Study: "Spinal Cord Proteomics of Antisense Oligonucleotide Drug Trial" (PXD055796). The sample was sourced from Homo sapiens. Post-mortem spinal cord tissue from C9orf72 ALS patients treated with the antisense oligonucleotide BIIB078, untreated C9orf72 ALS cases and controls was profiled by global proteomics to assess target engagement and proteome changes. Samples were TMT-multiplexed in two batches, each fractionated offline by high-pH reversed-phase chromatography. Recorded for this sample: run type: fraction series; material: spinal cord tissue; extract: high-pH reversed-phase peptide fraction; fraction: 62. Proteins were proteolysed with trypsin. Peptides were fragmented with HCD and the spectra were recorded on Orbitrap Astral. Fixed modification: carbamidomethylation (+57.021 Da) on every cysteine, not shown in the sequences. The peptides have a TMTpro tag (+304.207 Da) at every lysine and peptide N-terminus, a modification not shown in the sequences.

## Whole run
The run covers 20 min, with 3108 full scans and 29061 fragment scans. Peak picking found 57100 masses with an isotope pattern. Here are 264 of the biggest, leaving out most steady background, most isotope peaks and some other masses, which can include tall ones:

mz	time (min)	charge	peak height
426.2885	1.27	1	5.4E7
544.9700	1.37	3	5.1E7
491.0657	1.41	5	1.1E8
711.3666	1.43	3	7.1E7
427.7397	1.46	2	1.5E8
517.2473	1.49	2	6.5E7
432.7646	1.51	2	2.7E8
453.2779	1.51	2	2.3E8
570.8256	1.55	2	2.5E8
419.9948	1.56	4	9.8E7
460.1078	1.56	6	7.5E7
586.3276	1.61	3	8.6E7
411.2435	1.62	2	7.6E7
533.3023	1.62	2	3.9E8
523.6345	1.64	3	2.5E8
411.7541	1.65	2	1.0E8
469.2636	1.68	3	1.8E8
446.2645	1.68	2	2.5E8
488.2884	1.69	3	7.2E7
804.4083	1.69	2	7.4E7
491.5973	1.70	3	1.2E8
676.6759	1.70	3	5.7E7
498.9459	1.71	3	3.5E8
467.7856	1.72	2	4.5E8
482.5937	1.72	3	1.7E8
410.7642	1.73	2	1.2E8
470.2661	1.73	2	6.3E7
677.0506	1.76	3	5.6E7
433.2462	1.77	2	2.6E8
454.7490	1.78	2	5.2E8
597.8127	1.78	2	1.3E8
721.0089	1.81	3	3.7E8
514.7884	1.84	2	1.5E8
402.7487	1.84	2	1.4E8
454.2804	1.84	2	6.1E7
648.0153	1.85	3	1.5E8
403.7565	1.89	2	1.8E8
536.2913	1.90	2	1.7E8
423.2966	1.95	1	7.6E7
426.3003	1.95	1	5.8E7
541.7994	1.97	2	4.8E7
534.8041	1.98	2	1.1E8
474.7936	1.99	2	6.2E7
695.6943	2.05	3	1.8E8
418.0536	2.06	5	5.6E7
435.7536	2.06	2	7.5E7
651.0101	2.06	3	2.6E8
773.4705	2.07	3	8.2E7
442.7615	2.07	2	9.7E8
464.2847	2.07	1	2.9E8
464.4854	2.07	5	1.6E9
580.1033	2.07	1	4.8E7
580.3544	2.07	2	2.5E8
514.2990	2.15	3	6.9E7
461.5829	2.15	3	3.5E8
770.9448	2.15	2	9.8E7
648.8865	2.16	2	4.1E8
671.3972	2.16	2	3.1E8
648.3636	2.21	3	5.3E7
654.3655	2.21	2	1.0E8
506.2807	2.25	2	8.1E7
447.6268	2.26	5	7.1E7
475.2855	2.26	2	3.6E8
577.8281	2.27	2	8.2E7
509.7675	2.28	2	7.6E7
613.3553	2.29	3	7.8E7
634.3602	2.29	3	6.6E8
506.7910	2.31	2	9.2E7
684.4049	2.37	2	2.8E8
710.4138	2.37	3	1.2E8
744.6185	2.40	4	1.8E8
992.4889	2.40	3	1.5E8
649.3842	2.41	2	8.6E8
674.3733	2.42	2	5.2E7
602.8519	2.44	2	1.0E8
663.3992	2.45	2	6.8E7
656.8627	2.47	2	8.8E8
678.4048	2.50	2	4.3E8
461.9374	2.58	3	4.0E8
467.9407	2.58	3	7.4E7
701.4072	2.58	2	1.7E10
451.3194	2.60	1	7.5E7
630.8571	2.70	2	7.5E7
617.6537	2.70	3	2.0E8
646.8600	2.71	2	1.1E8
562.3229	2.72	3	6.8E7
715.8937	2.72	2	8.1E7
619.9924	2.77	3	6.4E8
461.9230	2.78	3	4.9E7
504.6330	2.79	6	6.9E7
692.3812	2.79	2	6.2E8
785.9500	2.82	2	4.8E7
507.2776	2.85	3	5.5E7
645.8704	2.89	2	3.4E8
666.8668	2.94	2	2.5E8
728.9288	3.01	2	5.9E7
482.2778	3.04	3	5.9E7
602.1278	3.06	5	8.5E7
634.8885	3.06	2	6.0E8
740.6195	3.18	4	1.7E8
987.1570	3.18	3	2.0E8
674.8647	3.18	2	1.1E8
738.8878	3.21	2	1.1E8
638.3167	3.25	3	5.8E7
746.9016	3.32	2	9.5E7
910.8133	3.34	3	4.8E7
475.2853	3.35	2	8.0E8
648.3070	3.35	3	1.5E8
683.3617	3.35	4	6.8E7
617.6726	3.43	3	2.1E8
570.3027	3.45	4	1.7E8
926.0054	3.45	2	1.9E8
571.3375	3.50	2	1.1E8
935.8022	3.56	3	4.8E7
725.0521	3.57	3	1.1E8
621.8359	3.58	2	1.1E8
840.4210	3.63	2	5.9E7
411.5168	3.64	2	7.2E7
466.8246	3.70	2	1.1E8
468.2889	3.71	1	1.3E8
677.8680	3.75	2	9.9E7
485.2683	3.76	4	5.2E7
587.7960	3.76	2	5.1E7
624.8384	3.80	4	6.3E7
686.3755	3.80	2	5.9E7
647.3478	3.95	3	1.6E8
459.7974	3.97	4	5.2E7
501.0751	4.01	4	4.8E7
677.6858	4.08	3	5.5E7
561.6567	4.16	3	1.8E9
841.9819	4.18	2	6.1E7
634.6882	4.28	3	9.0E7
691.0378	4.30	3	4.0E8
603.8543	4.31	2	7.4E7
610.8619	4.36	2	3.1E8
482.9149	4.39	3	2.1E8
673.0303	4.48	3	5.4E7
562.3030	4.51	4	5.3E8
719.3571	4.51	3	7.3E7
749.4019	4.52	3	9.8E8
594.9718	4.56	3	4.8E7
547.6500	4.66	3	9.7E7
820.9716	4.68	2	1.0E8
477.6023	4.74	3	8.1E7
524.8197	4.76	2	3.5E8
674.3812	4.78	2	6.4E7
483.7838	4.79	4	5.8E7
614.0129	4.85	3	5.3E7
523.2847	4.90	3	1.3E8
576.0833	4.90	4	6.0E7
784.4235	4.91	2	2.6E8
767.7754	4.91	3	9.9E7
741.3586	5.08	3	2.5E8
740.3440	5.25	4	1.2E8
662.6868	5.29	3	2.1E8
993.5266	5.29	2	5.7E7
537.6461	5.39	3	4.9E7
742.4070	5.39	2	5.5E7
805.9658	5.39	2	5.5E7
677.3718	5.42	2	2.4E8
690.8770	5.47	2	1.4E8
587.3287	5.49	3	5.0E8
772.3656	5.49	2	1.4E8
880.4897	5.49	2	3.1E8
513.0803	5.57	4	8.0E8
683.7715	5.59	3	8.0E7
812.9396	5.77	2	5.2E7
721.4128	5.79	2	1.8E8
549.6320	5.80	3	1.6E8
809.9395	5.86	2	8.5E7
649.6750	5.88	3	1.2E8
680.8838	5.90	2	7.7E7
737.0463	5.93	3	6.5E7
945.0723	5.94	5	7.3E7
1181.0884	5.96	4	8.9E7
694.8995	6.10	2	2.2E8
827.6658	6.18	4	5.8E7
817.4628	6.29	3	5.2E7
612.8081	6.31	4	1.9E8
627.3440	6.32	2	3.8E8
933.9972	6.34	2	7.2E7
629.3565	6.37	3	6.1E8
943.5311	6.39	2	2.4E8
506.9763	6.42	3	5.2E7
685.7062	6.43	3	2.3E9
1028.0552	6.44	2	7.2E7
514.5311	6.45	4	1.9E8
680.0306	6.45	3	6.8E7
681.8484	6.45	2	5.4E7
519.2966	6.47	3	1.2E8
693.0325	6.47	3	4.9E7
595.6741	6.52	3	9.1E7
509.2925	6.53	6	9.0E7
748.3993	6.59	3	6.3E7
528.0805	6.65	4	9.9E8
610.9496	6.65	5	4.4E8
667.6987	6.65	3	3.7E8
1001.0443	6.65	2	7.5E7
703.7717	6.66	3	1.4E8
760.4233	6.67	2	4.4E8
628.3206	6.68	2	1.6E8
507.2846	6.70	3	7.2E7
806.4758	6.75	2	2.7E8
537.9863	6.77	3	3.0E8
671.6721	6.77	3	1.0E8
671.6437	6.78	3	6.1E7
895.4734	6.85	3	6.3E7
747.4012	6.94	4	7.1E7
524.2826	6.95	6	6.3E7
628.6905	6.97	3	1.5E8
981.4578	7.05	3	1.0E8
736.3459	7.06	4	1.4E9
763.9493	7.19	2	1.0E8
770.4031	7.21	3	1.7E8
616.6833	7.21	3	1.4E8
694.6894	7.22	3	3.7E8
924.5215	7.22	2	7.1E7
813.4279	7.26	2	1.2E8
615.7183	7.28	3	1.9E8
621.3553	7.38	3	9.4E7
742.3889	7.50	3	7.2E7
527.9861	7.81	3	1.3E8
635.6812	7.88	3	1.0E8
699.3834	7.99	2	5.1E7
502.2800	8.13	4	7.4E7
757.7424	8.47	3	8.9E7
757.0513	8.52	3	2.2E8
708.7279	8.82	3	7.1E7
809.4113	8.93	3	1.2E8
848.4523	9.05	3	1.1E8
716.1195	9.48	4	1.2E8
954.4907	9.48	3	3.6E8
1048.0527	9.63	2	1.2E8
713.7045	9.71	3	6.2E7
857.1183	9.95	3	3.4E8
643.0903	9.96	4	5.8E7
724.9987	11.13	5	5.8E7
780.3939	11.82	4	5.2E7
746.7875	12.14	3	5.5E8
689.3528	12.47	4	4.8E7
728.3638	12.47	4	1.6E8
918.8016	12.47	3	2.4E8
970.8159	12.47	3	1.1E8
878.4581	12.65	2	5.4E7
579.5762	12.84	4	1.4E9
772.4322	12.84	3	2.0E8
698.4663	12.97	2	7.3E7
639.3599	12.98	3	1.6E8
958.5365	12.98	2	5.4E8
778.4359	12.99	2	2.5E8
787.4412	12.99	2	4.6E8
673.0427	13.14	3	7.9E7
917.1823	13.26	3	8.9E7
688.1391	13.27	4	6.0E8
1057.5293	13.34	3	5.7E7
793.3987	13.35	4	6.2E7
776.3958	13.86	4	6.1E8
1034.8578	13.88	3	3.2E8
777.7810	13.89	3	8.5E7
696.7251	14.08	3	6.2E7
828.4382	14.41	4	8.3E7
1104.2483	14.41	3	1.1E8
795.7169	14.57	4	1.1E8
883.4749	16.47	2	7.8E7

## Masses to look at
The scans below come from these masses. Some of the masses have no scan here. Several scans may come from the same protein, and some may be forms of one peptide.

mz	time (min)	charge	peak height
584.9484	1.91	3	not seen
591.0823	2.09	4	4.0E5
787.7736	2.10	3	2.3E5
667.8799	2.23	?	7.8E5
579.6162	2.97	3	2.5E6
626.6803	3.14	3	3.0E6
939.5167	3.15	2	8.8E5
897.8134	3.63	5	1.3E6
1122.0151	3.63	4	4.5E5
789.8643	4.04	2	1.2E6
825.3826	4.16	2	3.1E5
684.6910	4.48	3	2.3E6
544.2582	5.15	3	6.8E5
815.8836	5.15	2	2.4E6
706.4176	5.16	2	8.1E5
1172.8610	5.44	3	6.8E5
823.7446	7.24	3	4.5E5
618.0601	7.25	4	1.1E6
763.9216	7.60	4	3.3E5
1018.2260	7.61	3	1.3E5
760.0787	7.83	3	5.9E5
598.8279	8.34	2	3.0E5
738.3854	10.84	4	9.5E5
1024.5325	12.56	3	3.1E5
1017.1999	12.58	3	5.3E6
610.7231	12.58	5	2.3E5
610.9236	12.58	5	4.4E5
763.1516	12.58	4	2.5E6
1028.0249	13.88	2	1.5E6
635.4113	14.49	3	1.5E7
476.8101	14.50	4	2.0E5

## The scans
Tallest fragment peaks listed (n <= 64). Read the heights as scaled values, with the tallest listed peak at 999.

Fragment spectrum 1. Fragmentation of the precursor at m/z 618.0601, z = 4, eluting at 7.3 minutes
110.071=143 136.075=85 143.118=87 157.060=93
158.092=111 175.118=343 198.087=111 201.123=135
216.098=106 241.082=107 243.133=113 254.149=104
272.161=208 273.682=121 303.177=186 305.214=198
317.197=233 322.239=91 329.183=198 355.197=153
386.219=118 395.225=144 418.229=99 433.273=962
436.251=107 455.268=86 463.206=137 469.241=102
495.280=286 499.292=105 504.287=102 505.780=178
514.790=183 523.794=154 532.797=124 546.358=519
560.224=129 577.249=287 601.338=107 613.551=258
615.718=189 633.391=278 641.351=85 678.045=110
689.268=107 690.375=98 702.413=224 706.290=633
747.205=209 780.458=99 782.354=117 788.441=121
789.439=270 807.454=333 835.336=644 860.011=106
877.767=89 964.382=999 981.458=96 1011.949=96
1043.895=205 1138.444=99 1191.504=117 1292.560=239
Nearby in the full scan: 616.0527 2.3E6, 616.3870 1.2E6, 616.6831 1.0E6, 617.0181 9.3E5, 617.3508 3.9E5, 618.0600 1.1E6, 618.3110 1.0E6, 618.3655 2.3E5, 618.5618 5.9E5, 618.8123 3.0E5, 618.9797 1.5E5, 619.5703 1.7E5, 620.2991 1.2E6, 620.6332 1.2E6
Likeliest peptide: QLSSSVTGLTNIEEENCQR, high
Assigned peaks:
175.118	y(1)
303.177	y(2)
463.206	y(3)
577.249	y(4)
706.290	y(5)
835.336	y(6)
964.382	y(7)
1191.504	y(9)
1292.560	y(10)
782.354	y(13)++
433.273	b(1)
546.358	b(2)
633.391	b(3)
807.454	b(5)
158.092	y(1)-NH3
560.224	y(4)-NH3
689.268	y(5)-NH3
702.413	b(4)-H2O
789.439	b(5)-H2O
613.551	precursor-H2O++++
198.087	internal TN-H2O
201.123	internal LS
216.098	internal TN
243.133	internal IE
254.149	internal TGL-H2O
272.161	internal TGL
329.183	internal LTN
305.214	cleaved tag

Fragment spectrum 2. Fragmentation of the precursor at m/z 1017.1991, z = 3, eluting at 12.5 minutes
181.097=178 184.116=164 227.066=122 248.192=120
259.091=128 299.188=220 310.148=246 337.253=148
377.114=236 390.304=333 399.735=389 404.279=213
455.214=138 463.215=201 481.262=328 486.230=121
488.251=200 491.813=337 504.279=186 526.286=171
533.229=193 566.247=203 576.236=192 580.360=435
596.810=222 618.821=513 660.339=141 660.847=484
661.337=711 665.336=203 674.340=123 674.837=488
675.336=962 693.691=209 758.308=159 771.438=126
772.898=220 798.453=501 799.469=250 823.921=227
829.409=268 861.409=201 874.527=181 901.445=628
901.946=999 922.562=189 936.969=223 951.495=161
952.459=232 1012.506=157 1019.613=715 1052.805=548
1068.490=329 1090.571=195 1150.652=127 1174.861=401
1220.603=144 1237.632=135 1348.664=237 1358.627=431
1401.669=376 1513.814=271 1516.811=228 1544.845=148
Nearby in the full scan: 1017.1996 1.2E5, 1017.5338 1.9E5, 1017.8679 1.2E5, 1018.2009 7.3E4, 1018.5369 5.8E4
Likeliest peptide: VWAHYEEQPVEEVMPVLEEK, fairly high
Assigned peaks:
580.360	y(2)
404.279	b(1)
798.453	b(4)
399.735	b(4)++
481.262	b(5)++
1090.571	b(6)
674.340	b(8)++
901.445	b(12)++
665.336	b(8)-H2O++
901.946	b(12)++ isotope

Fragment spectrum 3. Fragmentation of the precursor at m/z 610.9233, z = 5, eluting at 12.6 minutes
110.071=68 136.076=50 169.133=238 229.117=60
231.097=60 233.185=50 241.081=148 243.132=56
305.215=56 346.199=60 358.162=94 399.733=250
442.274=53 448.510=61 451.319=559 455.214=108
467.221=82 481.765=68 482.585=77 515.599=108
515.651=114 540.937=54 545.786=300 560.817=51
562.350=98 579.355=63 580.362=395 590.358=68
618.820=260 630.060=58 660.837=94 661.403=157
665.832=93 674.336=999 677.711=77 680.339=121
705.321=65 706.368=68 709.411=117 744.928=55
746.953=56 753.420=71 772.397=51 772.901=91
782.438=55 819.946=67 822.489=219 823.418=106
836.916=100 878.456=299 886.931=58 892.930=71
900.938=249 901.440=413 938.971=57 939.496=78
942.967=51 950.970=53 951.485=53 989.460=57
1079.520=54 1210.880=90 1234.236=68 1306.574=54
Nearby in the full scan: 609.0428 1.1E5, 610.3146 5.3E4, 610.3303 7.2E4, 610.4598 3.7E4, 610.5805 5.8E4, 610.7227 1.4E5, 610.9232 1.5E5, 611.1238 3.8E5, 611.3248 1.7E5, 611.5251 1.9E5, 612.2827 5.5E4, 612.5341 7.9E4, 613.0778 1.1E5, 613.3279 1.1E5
Likeliest peptide: VWAHYEEQPVEEVMPVLEEK selected as M+1, high
Assigned peaks:
451.319	y(1)
580.362	y(2)
709.411	y(3)
822.489	y(4)
590.358	b(2)
661.403	b(3)
399.733	b(4)++
545.786	b(6)++
674.336	b(8)++
772.397	b(10)++
836.916	b(11)++
901.440	b(12)++
950.970	b(13)++
562.350	y(2)-H2O
346.199	y(3)-H2O++
892.930	b(12)-NH3++
229.117	internal VE
243.132	internal LE
358.162	internal VEE
455.214	internal PVEE
110.071	imm H
136.076	imm Y
305.215	cleaved tag
772.901	b(10)++ isotope

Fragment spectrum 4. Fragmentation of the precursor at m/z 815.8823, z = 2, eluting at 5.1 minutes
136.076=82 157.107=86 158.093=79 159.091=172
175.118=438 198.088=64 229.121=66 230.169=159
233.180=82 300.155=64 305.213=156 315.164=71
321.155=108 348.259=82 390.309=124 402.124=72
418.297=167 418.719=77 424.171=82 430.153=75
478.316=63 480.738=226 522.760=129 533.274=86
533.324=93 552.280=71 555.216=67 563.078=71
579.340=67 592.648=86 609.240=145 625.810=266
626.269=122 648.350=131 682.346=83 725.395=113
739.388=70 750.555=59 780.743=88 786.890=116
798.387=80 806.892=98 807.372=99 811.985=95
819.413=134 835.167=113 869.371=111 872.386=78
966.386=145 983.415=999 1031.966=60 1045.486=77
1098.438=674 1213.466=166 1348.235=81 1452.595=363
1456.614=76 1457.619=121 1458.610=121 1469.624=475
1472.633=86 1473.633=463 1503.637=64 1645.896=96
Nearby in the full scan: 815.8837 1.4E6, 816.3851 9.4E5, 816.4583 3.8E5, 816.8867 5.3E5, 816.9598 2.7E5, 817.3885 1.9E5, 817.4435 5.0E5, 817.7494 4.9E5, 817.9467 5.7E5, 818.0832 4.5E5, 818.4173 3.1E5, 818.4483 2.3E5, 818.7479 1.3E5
Likeliest peptide: IDDNGWGCAYR, high
Assigned peaks:
175.118	y(1)
626.269	y(5)
869.371	y(7)
983.415	y(8)
1098.438	y(9)
1213.466	y(10)
418.297	b(1)
533.324	b(2)
648.350	b(3)
819.413	b(5)
157.107	y(1)-H2O
158.093	y(1)-NH3
321.155	y(2)-NH3
609.240	y(5)-NH3
966.386	y(8)-NH3
1045.486	b(7)-NH3
807.372	precursor-NH3++
402.124	internal DDNG
136.076	imm Y
159.091	imm W
305.213	cleaved tag

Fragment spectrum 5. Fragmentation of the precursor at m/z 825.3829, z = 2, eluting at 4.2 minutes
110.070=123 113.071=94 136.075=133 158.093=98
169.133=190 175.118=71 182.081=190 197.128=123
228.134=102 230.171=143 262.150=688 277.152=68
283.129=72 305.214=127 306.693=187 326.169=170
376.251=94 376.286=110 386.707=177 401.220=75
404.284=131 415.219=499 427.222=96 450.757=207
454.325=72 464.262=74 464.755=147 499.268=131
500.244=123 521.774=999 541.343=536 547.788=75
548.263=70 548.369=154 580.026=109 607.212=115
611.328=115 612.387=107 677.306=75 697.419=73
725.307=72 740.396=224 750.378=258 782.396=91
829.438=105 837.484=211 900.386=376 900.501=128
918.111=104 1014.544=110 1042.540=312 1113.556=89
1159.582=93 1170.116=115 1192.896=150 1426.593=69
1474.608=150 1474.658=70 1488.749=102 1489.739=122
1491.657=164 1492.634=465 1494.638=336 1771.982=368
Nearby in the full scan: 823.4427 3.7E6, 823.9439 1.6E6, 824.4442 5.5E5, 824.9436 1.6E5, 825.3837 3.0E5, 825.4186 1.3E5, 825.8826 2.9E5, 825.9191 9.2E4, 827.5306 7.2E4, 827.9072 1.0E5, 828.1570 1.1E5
Likeliest peptide: AMGADYLSCDSR, medium
Assigned peaks:
175.118	y(1)
262.150	y(2)
900.386	y(7)
376.251	b(1)
750.378	b(5)
1113.556	b(8)
158.093	y(1)-NH3
607.212	y(5)-NH3
136.075	imm Y
305.214	cleaved tag

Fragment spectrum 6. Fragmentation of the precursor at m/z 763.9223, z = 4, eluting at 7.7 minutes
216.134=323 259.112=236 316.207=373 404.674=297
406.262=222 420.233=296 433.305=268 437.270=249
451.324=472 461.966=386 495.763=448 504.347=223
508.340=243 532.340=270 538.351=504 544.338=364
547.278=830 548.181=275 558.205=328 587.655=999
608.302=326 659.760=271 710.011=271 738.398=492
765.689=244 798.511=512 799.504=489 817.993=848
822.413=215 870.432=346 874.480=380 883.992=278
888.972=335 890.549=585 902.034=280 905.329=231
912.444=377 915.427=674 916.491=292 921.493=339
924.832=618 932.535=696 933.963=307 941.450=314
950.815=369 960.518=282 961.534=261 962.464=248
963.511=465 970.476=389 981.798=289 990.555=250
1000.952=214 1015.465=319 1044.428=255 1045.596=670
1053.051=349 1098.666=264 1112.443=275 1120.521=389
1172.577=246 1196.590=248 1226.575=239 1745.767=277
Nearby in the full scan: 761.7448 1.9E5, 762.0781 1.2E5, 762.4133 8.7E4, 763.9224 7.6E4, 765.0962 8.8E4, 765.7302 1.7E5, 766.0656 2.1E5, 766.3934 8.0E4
Likeliest peptide: NIVVDDITEQKPEPQDDGK, fairly high
Assigned peaks:
451.324	y(1)
508.340	y(2)
738.398	y(4)
963.511	y(6)
532.340	b(2)
960.518	b(6)
932.535	b(11)++
1045.596	b(13)++
1172.577	y(8)-NH3
504.347	a(2)

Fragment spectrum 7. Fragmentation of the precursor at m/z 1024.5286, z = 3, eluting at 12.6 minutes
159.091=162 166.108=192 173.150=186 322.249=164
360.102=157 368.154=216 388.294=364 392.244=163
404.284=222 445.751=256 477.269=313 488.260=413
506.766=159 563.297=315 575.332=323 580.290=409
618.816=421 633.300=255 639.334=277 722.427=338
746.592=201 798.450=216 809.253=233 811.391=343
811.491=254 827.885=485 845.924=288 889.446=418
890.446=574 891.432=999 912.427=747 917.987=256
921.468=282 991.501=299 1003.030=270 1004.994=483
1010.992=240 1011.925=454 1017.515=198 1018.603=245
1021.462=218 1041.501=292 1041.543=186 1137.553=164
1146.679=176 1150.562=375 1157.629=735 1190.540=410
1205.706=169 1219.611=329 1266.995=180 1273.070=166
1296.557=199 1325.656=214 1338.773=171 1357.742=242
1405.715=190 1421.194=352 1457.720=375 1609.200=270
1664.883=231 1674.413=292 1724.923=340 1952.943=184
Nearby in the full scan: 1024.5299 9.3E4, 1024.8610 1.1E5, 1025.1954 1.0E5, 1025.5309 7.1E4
Likeliest peptide: no confident match

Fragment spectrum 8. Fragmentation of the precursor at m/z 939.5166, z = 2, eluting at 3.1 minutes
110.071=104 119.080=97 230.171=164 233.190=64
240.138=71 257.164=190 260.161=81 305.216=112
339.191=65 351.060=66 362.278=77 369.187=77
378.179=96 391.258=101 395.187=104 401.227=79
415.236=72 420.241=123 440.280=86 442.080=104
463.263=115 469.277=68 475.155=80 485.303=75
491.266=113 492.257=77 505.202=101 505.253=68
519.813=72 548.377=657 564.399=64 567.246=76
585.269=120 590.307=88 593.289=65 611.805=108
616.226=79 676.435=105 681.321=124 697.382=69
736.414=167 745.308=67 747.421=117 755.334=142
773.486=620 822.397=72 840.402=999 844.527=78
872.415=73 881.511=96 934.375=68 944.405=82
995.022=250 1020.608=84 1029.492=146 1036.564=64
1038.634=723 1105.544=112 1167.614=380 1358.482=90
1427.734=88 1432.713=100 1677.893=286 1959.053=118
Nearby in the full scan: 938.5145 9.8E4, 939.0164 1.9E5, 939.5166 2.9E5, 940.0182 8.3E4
Likeliest peptide: YQEDPPAPQPK, high
Assigned peaks:
548.377	y(2)
676.435	y(3)
773.486	y(4)
844.527	y(5)
1038.634	y(7)
519.813	y(7)++
840.402	b(4)
1105.544	b(7)
1427.734	b(10)
822.397	b(4)-H2O
440.280	a(1)
697.382	a(3)
491.266	internal PPAPQ
305.216	cleaved tag

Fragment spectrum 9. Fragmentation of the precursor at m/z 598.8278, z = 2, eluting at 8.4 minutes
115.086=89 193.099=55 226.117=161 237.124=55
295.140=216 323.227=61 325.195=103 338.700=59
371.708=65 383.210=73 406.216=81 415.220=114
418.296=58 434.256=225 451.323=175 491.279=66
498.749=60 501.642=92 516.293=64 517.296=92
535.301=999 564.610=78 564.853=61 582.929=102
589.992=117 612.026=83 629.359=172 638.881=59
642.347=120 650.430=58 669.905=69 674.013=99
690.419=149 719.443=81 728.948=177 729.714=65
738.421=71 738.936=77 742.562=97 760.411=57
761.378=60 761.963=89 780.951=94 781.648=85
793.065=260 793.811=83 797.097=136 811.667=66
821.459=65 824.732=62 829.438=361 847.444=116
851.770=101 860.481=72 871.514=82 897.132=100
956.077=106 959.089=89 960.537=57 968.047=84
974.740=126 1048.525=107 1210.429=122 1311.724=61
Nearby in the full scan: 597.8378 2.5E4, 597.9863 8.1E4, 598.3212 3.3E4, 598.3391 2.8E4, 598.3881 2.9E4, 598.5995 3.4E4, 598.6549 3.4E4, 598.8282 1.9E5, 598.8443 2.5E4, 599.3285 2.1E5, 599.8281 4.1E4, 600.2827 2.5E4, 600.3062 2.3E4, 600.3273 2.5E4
Likeliest peptide: ETPQSLAF, high
Assigned peaks:
237.124	y(2)
434.256	b(1)
535.301	b(2)
760.411	b(4)
847.444	b(5)
960.537	b(6)
517.296	b(2)-H2O
829.438	b(5)-H2O

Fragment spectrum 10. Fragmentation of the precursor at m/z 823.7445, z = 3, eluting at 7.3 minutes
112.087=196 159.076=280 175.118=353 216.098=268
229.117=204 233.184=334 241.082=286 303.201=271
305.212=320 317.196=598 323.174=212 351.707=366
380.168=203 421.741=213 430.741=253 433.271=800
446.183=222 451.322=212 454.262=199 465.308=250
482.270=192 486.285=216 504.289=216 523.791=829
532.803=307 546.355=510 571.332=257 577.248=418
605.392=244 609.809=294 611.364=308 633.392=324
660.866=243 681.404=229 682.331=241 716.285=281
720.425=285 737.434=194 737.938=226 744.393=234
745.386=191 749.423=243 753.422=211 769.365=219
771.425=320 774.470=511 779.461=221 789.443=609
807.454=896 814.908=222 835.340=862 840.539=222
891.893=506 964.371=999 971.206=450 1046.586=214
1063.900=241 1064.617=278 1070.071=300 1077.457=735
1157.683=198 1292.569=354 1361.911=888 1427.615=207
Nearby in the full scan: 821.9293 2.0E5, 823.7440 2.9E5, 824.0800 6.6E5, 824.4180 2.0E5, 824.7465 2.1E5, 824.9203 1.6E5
The same neutral mass as scan 1, in a different charge state and at about the same time. Recurring here: that scan's b(2), b(3), b(5), y(1), y(4), y(6), y(7) and y(10).
Likeliest peptide: QLSSSVTGLTNIEEENCQR, high
Assigned peaks:
175.118	y(1)
577.248	y(4)
835.340	y(6)
964.371	y(7)
1077.457	y(8)
1292.569	y(10)
433.271	b(1)
546.355	b(2)
633.392	b(3)
720.425	b(4)
807.454	b(5)
446.183	y(3)-NH3
789.443	b(5)-H2O
1046.586	b(8)-H2O
605.392	a(3)
779.461	a(5)
112.087	imm R-NH3
305.212	cleaved tag

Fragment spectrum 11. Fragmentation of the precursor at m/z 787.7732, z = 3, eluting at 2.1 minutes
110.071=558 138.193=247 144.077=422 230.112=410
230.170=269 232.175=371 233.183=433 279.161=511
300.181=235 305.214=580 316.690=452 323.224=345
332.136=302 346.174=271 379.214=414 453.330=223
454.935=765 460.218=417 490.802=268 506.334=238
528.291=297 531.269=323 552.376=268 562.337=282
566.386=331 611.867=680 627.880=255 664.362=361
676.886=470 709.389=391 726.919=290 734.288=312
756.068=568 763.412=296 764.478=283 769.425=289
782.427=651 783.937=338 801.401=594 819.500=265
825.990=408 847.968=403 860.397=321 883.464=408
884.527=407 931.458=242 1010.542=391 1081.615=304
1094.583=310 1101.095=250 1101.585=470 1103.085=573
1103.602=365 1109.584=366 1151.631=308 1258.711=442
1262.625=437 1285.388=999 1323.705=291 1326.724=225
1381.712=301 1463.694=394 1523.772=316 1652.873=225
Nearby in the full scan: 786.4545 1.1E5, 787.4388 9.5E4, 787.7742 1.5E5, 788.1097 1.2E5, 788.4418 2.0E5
Likeliest peptide: QDKIEEQSQSEK, fairly high
Assigned peaks:
1010.542	y(6)
1381.712	y(9)
490.802	b(3)++
611.867	b(5)++
783.937	b(8)++
847.968	b(9)++
531.269	b(2)-NH3
305.214	cleaved tag

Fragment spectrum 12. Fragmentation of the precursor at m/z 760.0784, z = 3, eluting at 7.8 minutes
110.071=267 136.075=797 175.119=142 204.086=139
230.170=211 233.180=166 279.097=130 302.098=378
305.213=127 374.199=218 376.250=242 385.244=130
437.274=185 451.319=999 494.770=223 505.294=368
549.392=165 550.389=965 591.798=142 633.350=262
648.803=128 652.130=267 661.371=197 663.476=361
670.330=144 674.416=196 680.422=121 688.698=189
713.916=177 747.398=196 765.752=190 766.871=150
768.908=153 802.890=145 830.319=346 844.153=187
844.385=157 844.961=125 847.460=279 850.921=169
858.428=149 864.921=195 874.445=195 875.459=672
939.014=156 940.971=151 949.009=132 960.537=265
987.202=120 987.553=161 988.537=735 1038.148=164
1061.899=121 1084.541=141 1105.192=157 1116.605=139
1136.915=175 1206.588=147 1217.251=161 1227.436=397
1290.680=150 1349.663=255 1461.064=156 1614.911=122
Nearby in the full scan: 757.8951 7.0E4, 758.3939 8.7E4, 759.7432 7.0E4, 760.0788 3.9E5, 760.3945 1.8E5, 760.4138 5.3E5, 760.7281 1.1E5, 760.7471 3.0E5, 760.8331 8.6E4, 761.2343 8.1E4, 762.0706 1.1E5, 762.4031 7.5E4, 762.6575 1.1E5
Likeliest peptide: AEQGGQIYDEGYLVK, high
Assigned peaks:
451.319	y(1)
550.389	y(2)
663.476	y(3)
1290.680	y(8)
376.250	b(1)
505.294	b(2)
633.350	b(3)
747.398	b(5)
875.459	b(6)
988.537	b(7)
858.428	b(6)-NH3
847.460	a(6)
960.537	a(7)
302.098	internal DEG
136.075	imm Y
305.213	cleaved tag

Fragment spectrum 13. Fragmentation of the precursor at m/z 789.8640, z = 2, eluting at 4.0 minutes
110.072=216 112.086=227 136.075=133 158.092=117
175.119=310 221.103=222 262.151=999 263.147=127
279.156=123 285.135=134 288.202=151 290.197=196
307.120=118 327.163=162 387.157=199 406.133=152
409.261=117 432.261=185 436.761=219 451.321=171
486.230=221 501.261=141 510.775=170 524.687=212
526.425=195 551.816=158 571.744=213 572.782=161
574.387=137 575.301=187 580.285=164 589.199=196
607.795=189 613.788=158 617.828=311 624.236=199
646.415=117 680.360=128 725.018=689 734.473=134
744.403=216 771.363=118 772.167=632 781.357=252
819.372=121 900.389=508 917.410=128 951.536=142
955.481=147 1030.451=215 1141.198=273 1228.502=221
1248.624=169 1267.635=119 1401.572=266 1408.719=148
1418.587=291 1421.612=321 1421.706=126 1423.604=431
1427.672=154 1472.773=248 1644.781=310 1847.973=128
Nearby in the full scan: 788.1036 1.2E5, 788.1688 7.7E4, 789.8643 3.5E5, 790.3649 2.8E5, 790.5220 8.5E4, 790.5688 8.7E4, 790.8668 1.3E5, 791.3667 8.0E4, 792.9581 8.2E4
Likeliest peptide: MGADYLSCDSR, medium
Assigned peaks:
175.119	y(1)
262.151	y(2)
624.236	y(5)
900.389	y(7)
955.481	b(6)
158.092	y(1)-NH3
781.357	precursor-NH3++
112.086	imm R-NH3
136.075	imm Y

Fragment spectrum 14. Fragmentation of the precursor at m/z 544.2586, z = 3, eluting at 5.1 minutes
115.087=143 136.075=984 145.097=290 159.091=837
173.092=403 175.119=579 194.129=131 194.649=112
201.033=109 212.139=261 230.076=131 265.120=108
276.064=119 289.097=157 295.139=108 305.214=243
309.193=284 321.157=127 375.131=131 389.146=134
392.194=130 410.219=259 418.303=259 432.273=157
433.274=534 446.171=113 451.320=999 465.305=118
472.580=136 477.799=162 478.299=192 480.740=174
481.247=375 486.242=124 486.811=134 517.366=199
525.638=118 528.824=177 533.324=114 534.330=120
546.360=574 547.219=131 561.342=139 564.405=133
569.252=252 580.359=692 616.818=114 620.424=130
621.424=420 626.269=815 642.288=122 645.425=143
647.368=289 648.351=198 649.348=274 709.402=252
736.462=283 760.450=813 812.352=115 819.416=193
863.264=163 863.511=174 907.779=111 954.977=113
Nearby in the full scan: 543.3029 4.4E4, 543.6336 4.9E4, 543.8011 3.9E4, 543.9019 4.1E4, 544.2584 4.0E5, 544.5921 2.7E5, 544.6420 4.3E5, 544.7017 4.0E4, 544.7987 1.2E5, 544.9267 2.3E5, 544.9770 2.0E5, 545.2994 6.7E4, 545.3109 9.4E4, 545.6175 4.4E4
Same neutral mass as scan 4, in a different charge state and at about the same time. The peaks in common include scan 4's b(1), b(2), b(3), b(5), y(1) and y(5).
Likeliest peptide: IDDNGWGCAYR, high
Assigned peaks:
175.119	y(1)
569.252	y(4)
626.269	y(5)
812.352	y(6)
418.303	b(1)
533.324	b(2)
648.351	b(3)
819.416	b(5)
321.157	y(2)-NH3
392.194	y(3)-NH3
289.097	internal GCA
136.075	imm Y
159.091	imm W
305.214	cleaved tag

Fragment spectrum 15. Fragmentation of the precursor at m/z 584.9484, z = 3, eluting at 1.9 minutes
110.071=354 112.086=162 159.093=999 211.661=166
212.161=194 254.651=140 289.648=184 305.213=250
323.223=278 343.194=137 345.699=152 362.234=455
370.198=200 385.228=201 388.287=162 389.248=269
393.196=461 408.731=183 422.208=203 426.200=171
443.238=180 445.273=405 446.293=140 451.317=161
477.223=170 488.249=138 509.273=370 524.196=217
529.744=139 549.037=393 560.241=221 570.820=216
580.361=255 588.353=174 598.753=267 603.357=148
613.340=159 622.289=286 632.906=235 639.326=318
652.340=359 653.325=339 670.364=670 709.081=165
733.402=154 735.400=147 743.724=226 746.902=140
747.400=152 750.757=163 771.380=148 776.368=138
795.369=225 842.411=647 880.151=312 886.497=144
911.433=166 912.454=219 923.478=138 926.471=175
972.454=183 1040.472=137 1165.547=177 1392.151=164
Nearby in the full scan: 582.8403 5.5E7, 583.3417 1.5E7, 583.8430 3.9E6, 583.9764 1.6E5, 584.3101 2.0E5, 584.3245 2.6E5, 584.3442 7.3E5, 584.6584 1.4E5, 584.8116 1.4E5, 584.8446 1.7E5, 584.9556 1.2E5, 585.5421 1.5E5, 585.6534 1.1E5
Likeliest peptide: GM[Oxidation]WSEGN[Deamidated]GSHTIR, high
Assigned peaks:
389.248	y(3)
613.340	y(5)
670.364	y(6)
393.196	y(7)++
842.411	y(8)
529.744	y(10)++
362.234	b(1)
509.273	b(2)
911.433	b(5)
254.651	y(4)-H2O++
652.340	y(6)-H2O
653.325	y(6)-NH3
477.223	y(9)-H2O++
1040.472	y(10)-H2O
445.273	b(2)-CH4SO
110.071	imm H
112.086	imm R-NH3
159.093	imm W
305.213	cleaved tag

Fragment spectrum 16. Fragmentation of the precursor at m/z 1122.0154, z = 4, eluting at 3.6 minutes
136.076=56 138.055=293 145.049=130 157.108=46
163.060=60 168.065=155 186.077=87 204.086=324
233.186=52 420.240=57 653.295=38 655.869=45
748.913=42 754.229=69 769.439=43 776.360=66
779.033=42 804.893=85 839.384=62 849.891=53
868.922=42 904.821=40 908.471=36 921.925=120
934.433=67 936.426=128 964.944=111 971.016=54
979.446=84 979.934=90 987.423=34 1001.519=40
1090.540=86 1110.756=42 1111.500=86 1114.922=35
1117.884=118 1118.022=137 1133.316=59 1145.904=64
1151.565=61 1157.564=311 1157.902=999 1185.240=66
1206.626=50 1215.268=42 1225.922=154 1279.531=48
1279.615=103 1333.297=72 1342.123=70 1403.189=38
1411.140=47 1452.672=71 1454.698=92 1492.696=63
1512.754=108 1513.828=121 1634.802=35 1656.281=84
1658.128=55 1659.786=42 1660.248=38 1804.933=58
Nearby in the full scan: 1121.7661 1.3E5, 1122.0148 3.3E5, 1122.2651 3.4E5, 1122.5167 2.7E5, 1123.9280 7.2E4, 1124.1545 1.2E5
Likeliest peptide: not identified

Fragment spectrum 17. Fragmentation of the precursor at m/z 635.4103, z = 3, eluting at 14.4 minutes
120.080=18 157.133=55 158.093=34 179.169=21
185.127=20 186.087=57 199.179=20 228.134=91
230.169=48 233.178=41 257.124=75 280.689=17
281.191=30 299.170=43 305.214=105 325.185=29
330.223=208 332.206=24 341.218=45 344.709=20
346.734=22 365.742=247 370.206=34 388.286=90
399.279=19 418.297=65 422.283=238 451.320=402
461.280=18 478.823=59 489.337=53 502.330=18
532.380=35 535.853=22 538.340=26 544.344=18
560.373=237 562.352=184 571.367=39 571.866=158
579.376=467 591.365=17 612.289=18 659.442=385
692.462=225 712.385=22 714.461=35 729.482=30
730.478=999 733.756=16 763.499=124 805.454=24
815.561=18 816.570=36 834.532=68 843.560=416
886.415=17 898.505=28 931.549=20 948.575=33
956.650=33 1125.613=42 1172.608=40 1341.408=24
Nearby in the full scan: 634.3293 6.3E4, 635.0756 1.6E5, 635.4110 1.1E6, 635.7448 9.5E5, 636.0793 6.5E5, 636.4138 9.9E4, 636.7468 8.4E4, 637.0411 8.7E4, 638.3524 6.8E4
Likeliest peptide: LAAVALINAAIQK, high
Assigned peaks:
451.320	y(1)
579.376	y(2)
692.462	y(3)
346.734	y(3)++
763.499	y(4)
834.532	y(5)
948.575	y(6)
418.297	b(1)
489.337	b(2)
560.373	b(3)
659.442	b(4)
730.478	b(5)
843.560	b(6)
956.650	b(7)
562.352	y(2)-NH3
931.549	y(6)-NH3
532.380	a(3)
815.561	a(6)
157.133	internal AL-CO
158.093	internal NA-CO
185.127	internal AL
186.087	internal NA
228.134	internal IN
257.124	internal NAA
299.170	internal INA
341.218	internal LIN
370.206	internal INAA
305.214	cleaved tag

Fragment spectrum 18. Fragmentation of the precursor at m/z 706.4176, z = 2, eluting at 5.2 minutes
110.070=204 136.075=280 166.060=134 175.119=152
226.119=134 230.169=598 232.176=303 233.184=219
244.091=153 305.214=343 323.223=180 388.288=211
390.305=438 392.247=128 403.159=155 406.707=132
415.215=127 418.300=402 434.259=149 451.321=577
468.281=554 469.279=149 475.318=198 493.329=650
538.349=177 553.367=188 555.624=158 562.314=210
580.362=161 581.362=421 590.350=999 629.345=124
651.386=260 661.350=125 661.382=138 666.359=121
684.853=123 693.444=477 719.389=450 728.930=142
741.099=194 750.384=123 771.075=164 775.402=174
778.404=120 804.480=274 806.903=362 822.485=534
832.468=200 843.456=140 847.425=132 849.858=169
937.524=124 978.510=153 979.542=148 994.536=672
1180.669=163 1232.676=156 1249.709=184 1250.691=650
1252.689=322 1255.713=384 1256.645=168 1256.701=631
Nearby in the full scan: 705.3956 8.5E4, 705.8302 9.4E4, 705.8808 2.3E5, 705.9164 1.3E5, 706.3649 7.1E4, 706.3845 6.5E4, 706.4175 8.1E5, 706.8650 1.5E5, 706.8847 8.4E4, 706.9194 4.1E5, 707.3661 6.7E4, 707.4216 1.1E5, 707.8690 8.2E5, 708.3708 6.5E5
Likeliest peptide: IGN[Deamidated]ELEK, high
Assigned peaks:
451.321	y(1)
580.362	y(2)
693.444	y(3)
822.485	y(4)
937.524	y(5)
994.536	y(6)
418.300	b(1)
475.318	b(2)
590.350	b(3)
719.389	b(4)
832.468	b(5)
804.480	y(4)-H2O
390.305	a(1)
305.214	cleaved tag

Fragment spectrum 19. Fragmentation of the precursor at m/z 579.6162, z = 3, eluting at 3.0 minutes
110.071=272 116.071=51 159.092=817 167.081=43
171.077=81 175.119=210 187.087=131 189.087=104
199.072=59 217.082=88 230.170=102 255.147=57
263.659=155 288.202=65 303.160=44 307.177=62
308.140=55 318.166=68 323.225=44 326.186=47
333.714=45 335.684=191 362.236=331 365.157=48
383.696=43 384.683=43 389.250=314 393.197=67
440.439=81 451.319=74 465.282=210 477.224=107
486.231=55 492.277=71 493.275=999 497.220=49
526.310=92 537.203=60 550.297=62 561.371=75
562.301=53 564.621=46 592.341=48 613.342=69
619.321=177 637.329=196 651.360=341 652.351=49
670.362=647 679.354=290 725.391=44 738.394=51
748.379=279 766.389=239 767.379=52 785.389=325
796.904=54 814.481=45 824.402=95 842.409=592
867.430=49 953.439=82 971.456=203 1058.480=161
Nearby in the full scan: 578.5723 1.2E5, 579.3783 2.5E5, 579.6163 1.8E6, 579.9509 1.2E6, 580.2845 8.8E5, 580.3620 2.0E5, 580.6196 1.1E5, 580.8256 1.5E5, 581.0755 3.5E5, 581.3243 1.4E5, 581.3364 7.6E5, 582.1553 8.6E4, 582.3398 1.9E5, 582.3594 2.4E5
Compared with scan 15, this peptide measures about 16.00 Da lighter. Recurring here: scan 15's b(1), y(3), y(5), y(6), y(7)++ and y(8). Moved by the same mass: scan 15's b(2) to 493.275.
Likeliest peptide: GMWSEGN[Deamidated]GSHTIR, high
Assigned peaks:
175.119	y(1)
288.202	y(2)
389.250	y(3)
526.310	y(4)
263.659	y(4)++
613.342	y(5)
307.177	y(5)++
670.362	y(6)
335.684	y(6)++
785.389	y(7)
393.197	y(7)++
842.409	y(8)
971.456	y(9)
486.231	y(9)++
1058.480	y(10)
362.236	b(1)
493.275	b(2)
679.354	b(3)
766.389	b(4)
255.147	y(4)-NH3++
652.351	y(6)-H2O
767.379	y(7)-H2O
384.683	y(7)-NH3++
824.402	y(8)-H2O
953.439	y(9)-H2O
477.224	y(9)-H2O++
748.379	b(4)-H2O
465.282	a(2)
651.360	a(3)
738.394	a(4)
189.087	internal SE-CO
199.072	internal SE-H2O
217.082	internal SE
110.071	imm H
159.092	imm W

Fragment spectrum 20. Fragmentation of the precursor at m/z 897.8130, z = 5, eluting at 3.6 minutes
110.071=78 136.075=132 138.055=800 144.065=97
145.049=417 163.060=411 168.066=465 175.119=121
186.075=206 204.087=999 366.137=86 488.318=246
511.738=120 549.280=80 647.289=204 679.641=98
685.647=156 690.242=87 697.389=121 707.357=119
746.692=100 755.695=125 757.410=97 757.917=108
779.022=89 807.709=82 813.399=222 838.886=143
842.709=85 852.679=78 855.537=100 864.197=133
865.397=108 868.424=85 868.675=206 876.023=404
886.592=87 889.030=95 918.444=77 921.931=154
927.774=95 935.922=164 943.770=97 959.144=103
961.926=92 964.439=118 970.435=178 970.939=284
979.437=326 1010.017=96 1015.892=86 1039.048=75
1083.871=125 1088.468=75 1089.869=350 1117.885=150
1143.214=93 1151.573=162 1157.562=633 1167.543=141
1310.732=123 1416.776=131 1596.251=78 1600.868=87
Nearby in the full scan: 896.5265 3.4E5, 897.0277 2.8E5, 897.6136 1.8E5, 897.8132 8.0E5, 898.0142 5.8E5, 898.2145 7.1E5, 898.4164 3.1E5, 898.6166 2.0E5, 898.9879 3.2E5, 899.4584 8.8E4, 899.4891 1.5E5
Likeliest peptide: DEGTYTCALHHSGHSPPISSQN[Glycan:HexNAc2Hex5]VTVLR selected as M+1, fairly high
Assigned peaks:
175.119	y(1)
488.318	y(4)
1310.732	y(12)
549.280	b(2)
707.357	b(4)
838.886	b(12)++
935.922	b(14)++
979.437	b(15)++
685.647	b(16)+++
755.695	b(18)+++
970.435	b(15)-H2O++
1167.543	b(19)-H2O++
138.055	HexNAc fragment oxonium
144.065	HexNAc fragment oxonium
168.066	HexNAc-2H2O oxonium
186.075	HexNAc-H2O oxonium
204.087	HexNAc oxonium
366.137	HexHexNAc oxonium
868.424	Y1++++
1089.869	Y0+++
1157.562	Y1+++
110.071	imm H
136.075	imm Y
868.675	Y1++++ isotope
970.939	b(15)-H2O++ isotope

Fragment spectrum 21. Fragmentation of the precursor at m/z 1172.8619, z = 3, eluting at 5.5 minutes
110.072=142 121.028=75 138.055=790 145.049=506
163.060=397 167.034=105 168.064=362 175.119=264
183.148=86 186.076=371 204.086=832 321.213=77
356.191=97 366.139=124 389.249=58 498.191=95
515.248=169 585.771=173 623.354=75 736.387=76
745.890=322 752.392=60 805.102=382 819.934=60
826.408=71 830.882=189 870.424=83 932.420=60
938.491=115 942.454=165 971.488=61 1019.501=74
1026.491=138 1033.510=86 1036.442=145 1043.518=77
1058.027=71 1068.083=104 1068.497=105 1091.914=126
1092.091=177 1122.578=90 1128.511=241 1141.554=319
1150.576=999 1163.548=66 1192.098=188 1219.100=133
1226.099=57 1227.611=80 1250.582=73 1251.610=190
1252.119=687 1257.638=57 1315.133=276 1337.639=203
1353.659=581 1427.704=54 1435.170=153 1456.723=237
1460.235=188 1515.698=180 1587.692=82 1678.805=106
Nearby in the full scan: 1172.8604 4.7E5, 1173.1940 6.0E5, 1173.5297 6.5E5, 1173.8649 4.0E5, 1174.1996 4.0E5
Likeliest peptide: HEN[Glycan:HexNAc2Hex5]TSSSPIQYEFSLTR, fairly high
Assigned peaks:
175.119	y(1)
389.249	y(3)
623.354	y(5)
752.392	y(6)
1043.518	y(8)
1427.704	y(12)
1257.638	b(9)
1026.491	y(8)-NH3
942.454	b(6)-H2O
515.248	b(7)-H2O++
830.882	b(12)-NH3++
138.055	HexNAc fragment oxonium
168.064	HexNAc-2H2O oxonium
186.076	HexNAc-H2O oxonium
204.086	HexNAc oxonium
366.139	HexHexNAc oxonium
1150.576	Y0++
1252.119	Y1++
1353.659	Y2++
1515.698	Y4++
110.072	imm H

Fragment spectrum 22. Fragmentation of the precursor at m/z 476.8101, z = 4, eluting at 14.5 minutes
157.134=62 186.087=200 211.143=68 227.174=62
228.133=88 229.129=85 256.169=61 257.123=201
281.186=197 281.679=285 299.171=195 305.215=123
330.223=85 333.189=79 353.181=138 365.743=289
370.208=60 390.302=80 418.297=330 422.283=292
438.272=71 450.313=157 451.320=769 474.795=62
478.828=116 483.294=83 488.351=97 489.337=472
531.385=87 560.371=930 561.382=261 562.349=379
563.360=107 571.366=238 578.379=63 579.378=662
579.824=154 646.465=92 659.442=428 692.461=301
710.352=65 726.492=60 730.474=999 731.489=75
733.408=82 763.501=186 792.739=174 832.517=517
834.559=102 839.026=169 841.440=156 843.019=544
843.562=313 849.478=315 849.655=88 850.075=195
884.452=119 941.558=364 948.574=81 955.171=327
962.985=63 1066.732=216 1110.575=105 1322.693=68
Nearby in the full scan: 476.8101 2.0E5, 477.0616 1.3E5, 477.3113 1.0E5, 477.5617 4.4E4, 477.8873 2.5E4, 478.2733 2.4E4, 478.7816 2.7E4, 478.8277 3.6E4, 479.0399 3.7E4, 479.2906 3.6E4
Same neutral mass as scan 17, in a different charge state and at about the same time. Recurring here: that scan's b(4), b(5), b(6), y(1), y(2), y(3), y(4) and y(6).
Likeliest peptide: LAAVALINAAIQK, high
Assigned peaks:
451.320	y(1)
579.378	y(2)
692.461	y(3)
763.501	y(4)
948.574	y(6)
474.795	y(6)++
418.297	b(1)
489.337	b(2)
560.371	b(3)
659.442	b(4)
730.474	b(5)
843.562	b(6)
562.349	y(2)-NH3
281.679	y(2)-NH3++
390.302	a(1)
186.087	internal NA
227.174	internal LI
228.133	internal IN
257.123	internal NAA
299.171	internal INA
370.208	internal INAA
305.215	cleaved tag

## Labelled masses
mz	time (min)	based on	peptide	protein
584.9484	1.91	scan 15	GM[Oxidation]WSEGN[Deamidated]GSHTIR	SND1
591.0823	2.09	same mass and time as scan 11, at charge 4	QDKIEEQSQSEK	CERT1
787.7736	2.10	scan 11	QDKIEEQSQSEK	CERT1
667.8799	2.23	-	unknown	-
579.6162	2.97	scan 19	GMWSEGN[Deamidated]GSHTIR	SND1
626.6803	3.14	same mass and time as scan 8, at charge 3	YQEDPPAPQPK	TJP2
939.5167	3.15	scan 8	YQEDPPAPQPK	TJP2
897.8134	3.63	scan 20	DEGTYTCALHHSGHSPPISSQN[Glycan:HexNAc2Hex5]VTVLR selected as M+1	THY1
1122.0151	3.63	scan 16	unknown	-
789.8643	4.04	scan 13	MGADYLSCDSR (uncertain)	TJP2, if the peptide is right
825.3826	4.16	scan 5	AMGADYLSCDSR (uncertain)	TJP2, if the peptide is right
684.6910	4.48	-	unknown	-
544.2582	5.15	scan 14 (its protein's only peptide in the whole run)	IDDNGWGCAYR	UFSP2 (rests on one peptide)
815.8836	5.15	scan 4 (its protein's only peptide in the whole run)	IDDNGWGCAYR	UFSP2 (rests on one peptide)
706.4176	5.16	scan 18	IGN[Deamidated]ELEK	TJP2
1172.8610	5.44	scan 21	HEN[Glycan:HexNAc2Hex5]TSSSPIQYEFSLTR	THY1
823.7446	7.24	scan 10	QLSSSVTGLTNIEEENCQR	IQGAP1
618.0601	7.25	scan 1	QLSSSVTGLTNIEEENCQR	IQGAP1
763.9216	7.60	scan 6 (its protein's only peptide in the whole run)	NIVVDDITEQKPEPQDDGK	LAS1L (rests on one peptide)
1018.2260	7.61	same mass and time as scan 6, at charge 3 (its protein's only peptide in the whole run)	NIVVDDITEQKPEPQDDGK	LAS1L (rests on one peptide)
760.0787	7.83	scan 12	AEQGGQIYDEGYLVK	AARS1
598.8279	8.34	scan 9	ETPQSLAF	TJP2
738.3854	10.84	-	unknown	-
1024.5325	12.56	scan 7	unknown	-
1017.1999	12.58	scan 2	VWAHYEEQPVEEVMPVLEEK	SND1
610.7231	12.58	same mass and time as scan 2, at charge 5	VWAHYEEQPVEEVMPVLEEK	SND1
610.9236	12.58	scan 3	VWAHYEEQPVEEVMPVLEEK selected as M+1	SND1
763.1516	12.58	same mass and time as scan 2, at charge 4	VWAHYEEQPVEEVMPVLEEK	SND1
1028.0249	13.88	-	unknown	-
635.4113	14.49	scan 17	LAAVALINAAIQK	IQGAP1
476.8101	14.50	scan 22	LAAVALINAAIQK	IQGAP1

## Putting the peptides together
- Scans 1, 10, 17 and 22: 2 peptides of Ras GTPase-activating-like protein IQGAP1 (IQGAP1, P46940). These scans cover residues 389-401 and 478-496 of its 1657 residues.
- Scans 2, 3, 15 and 19: 2 peptides of Staphylococcal nuclease domain-containing protein 1 (SND1, Q7KZF4). These scans cover residues 162-174 and 657-676 of its 910 residues.
- Scans 8, 9 and 18: 3 peptides of Tight junction protein 2 (TJP2, Q9UDY2). These scans cover residues 479-489, 618-625 and 650-656 of its 1190 residues. Scans 5 and 13 may belong here too.
- Scans 20 and 21: 2 peptides of Thy-1 membrane glycoprotein (THY1, P04216). These scans cover residues 40-56 and 98-124 of its 161 residues.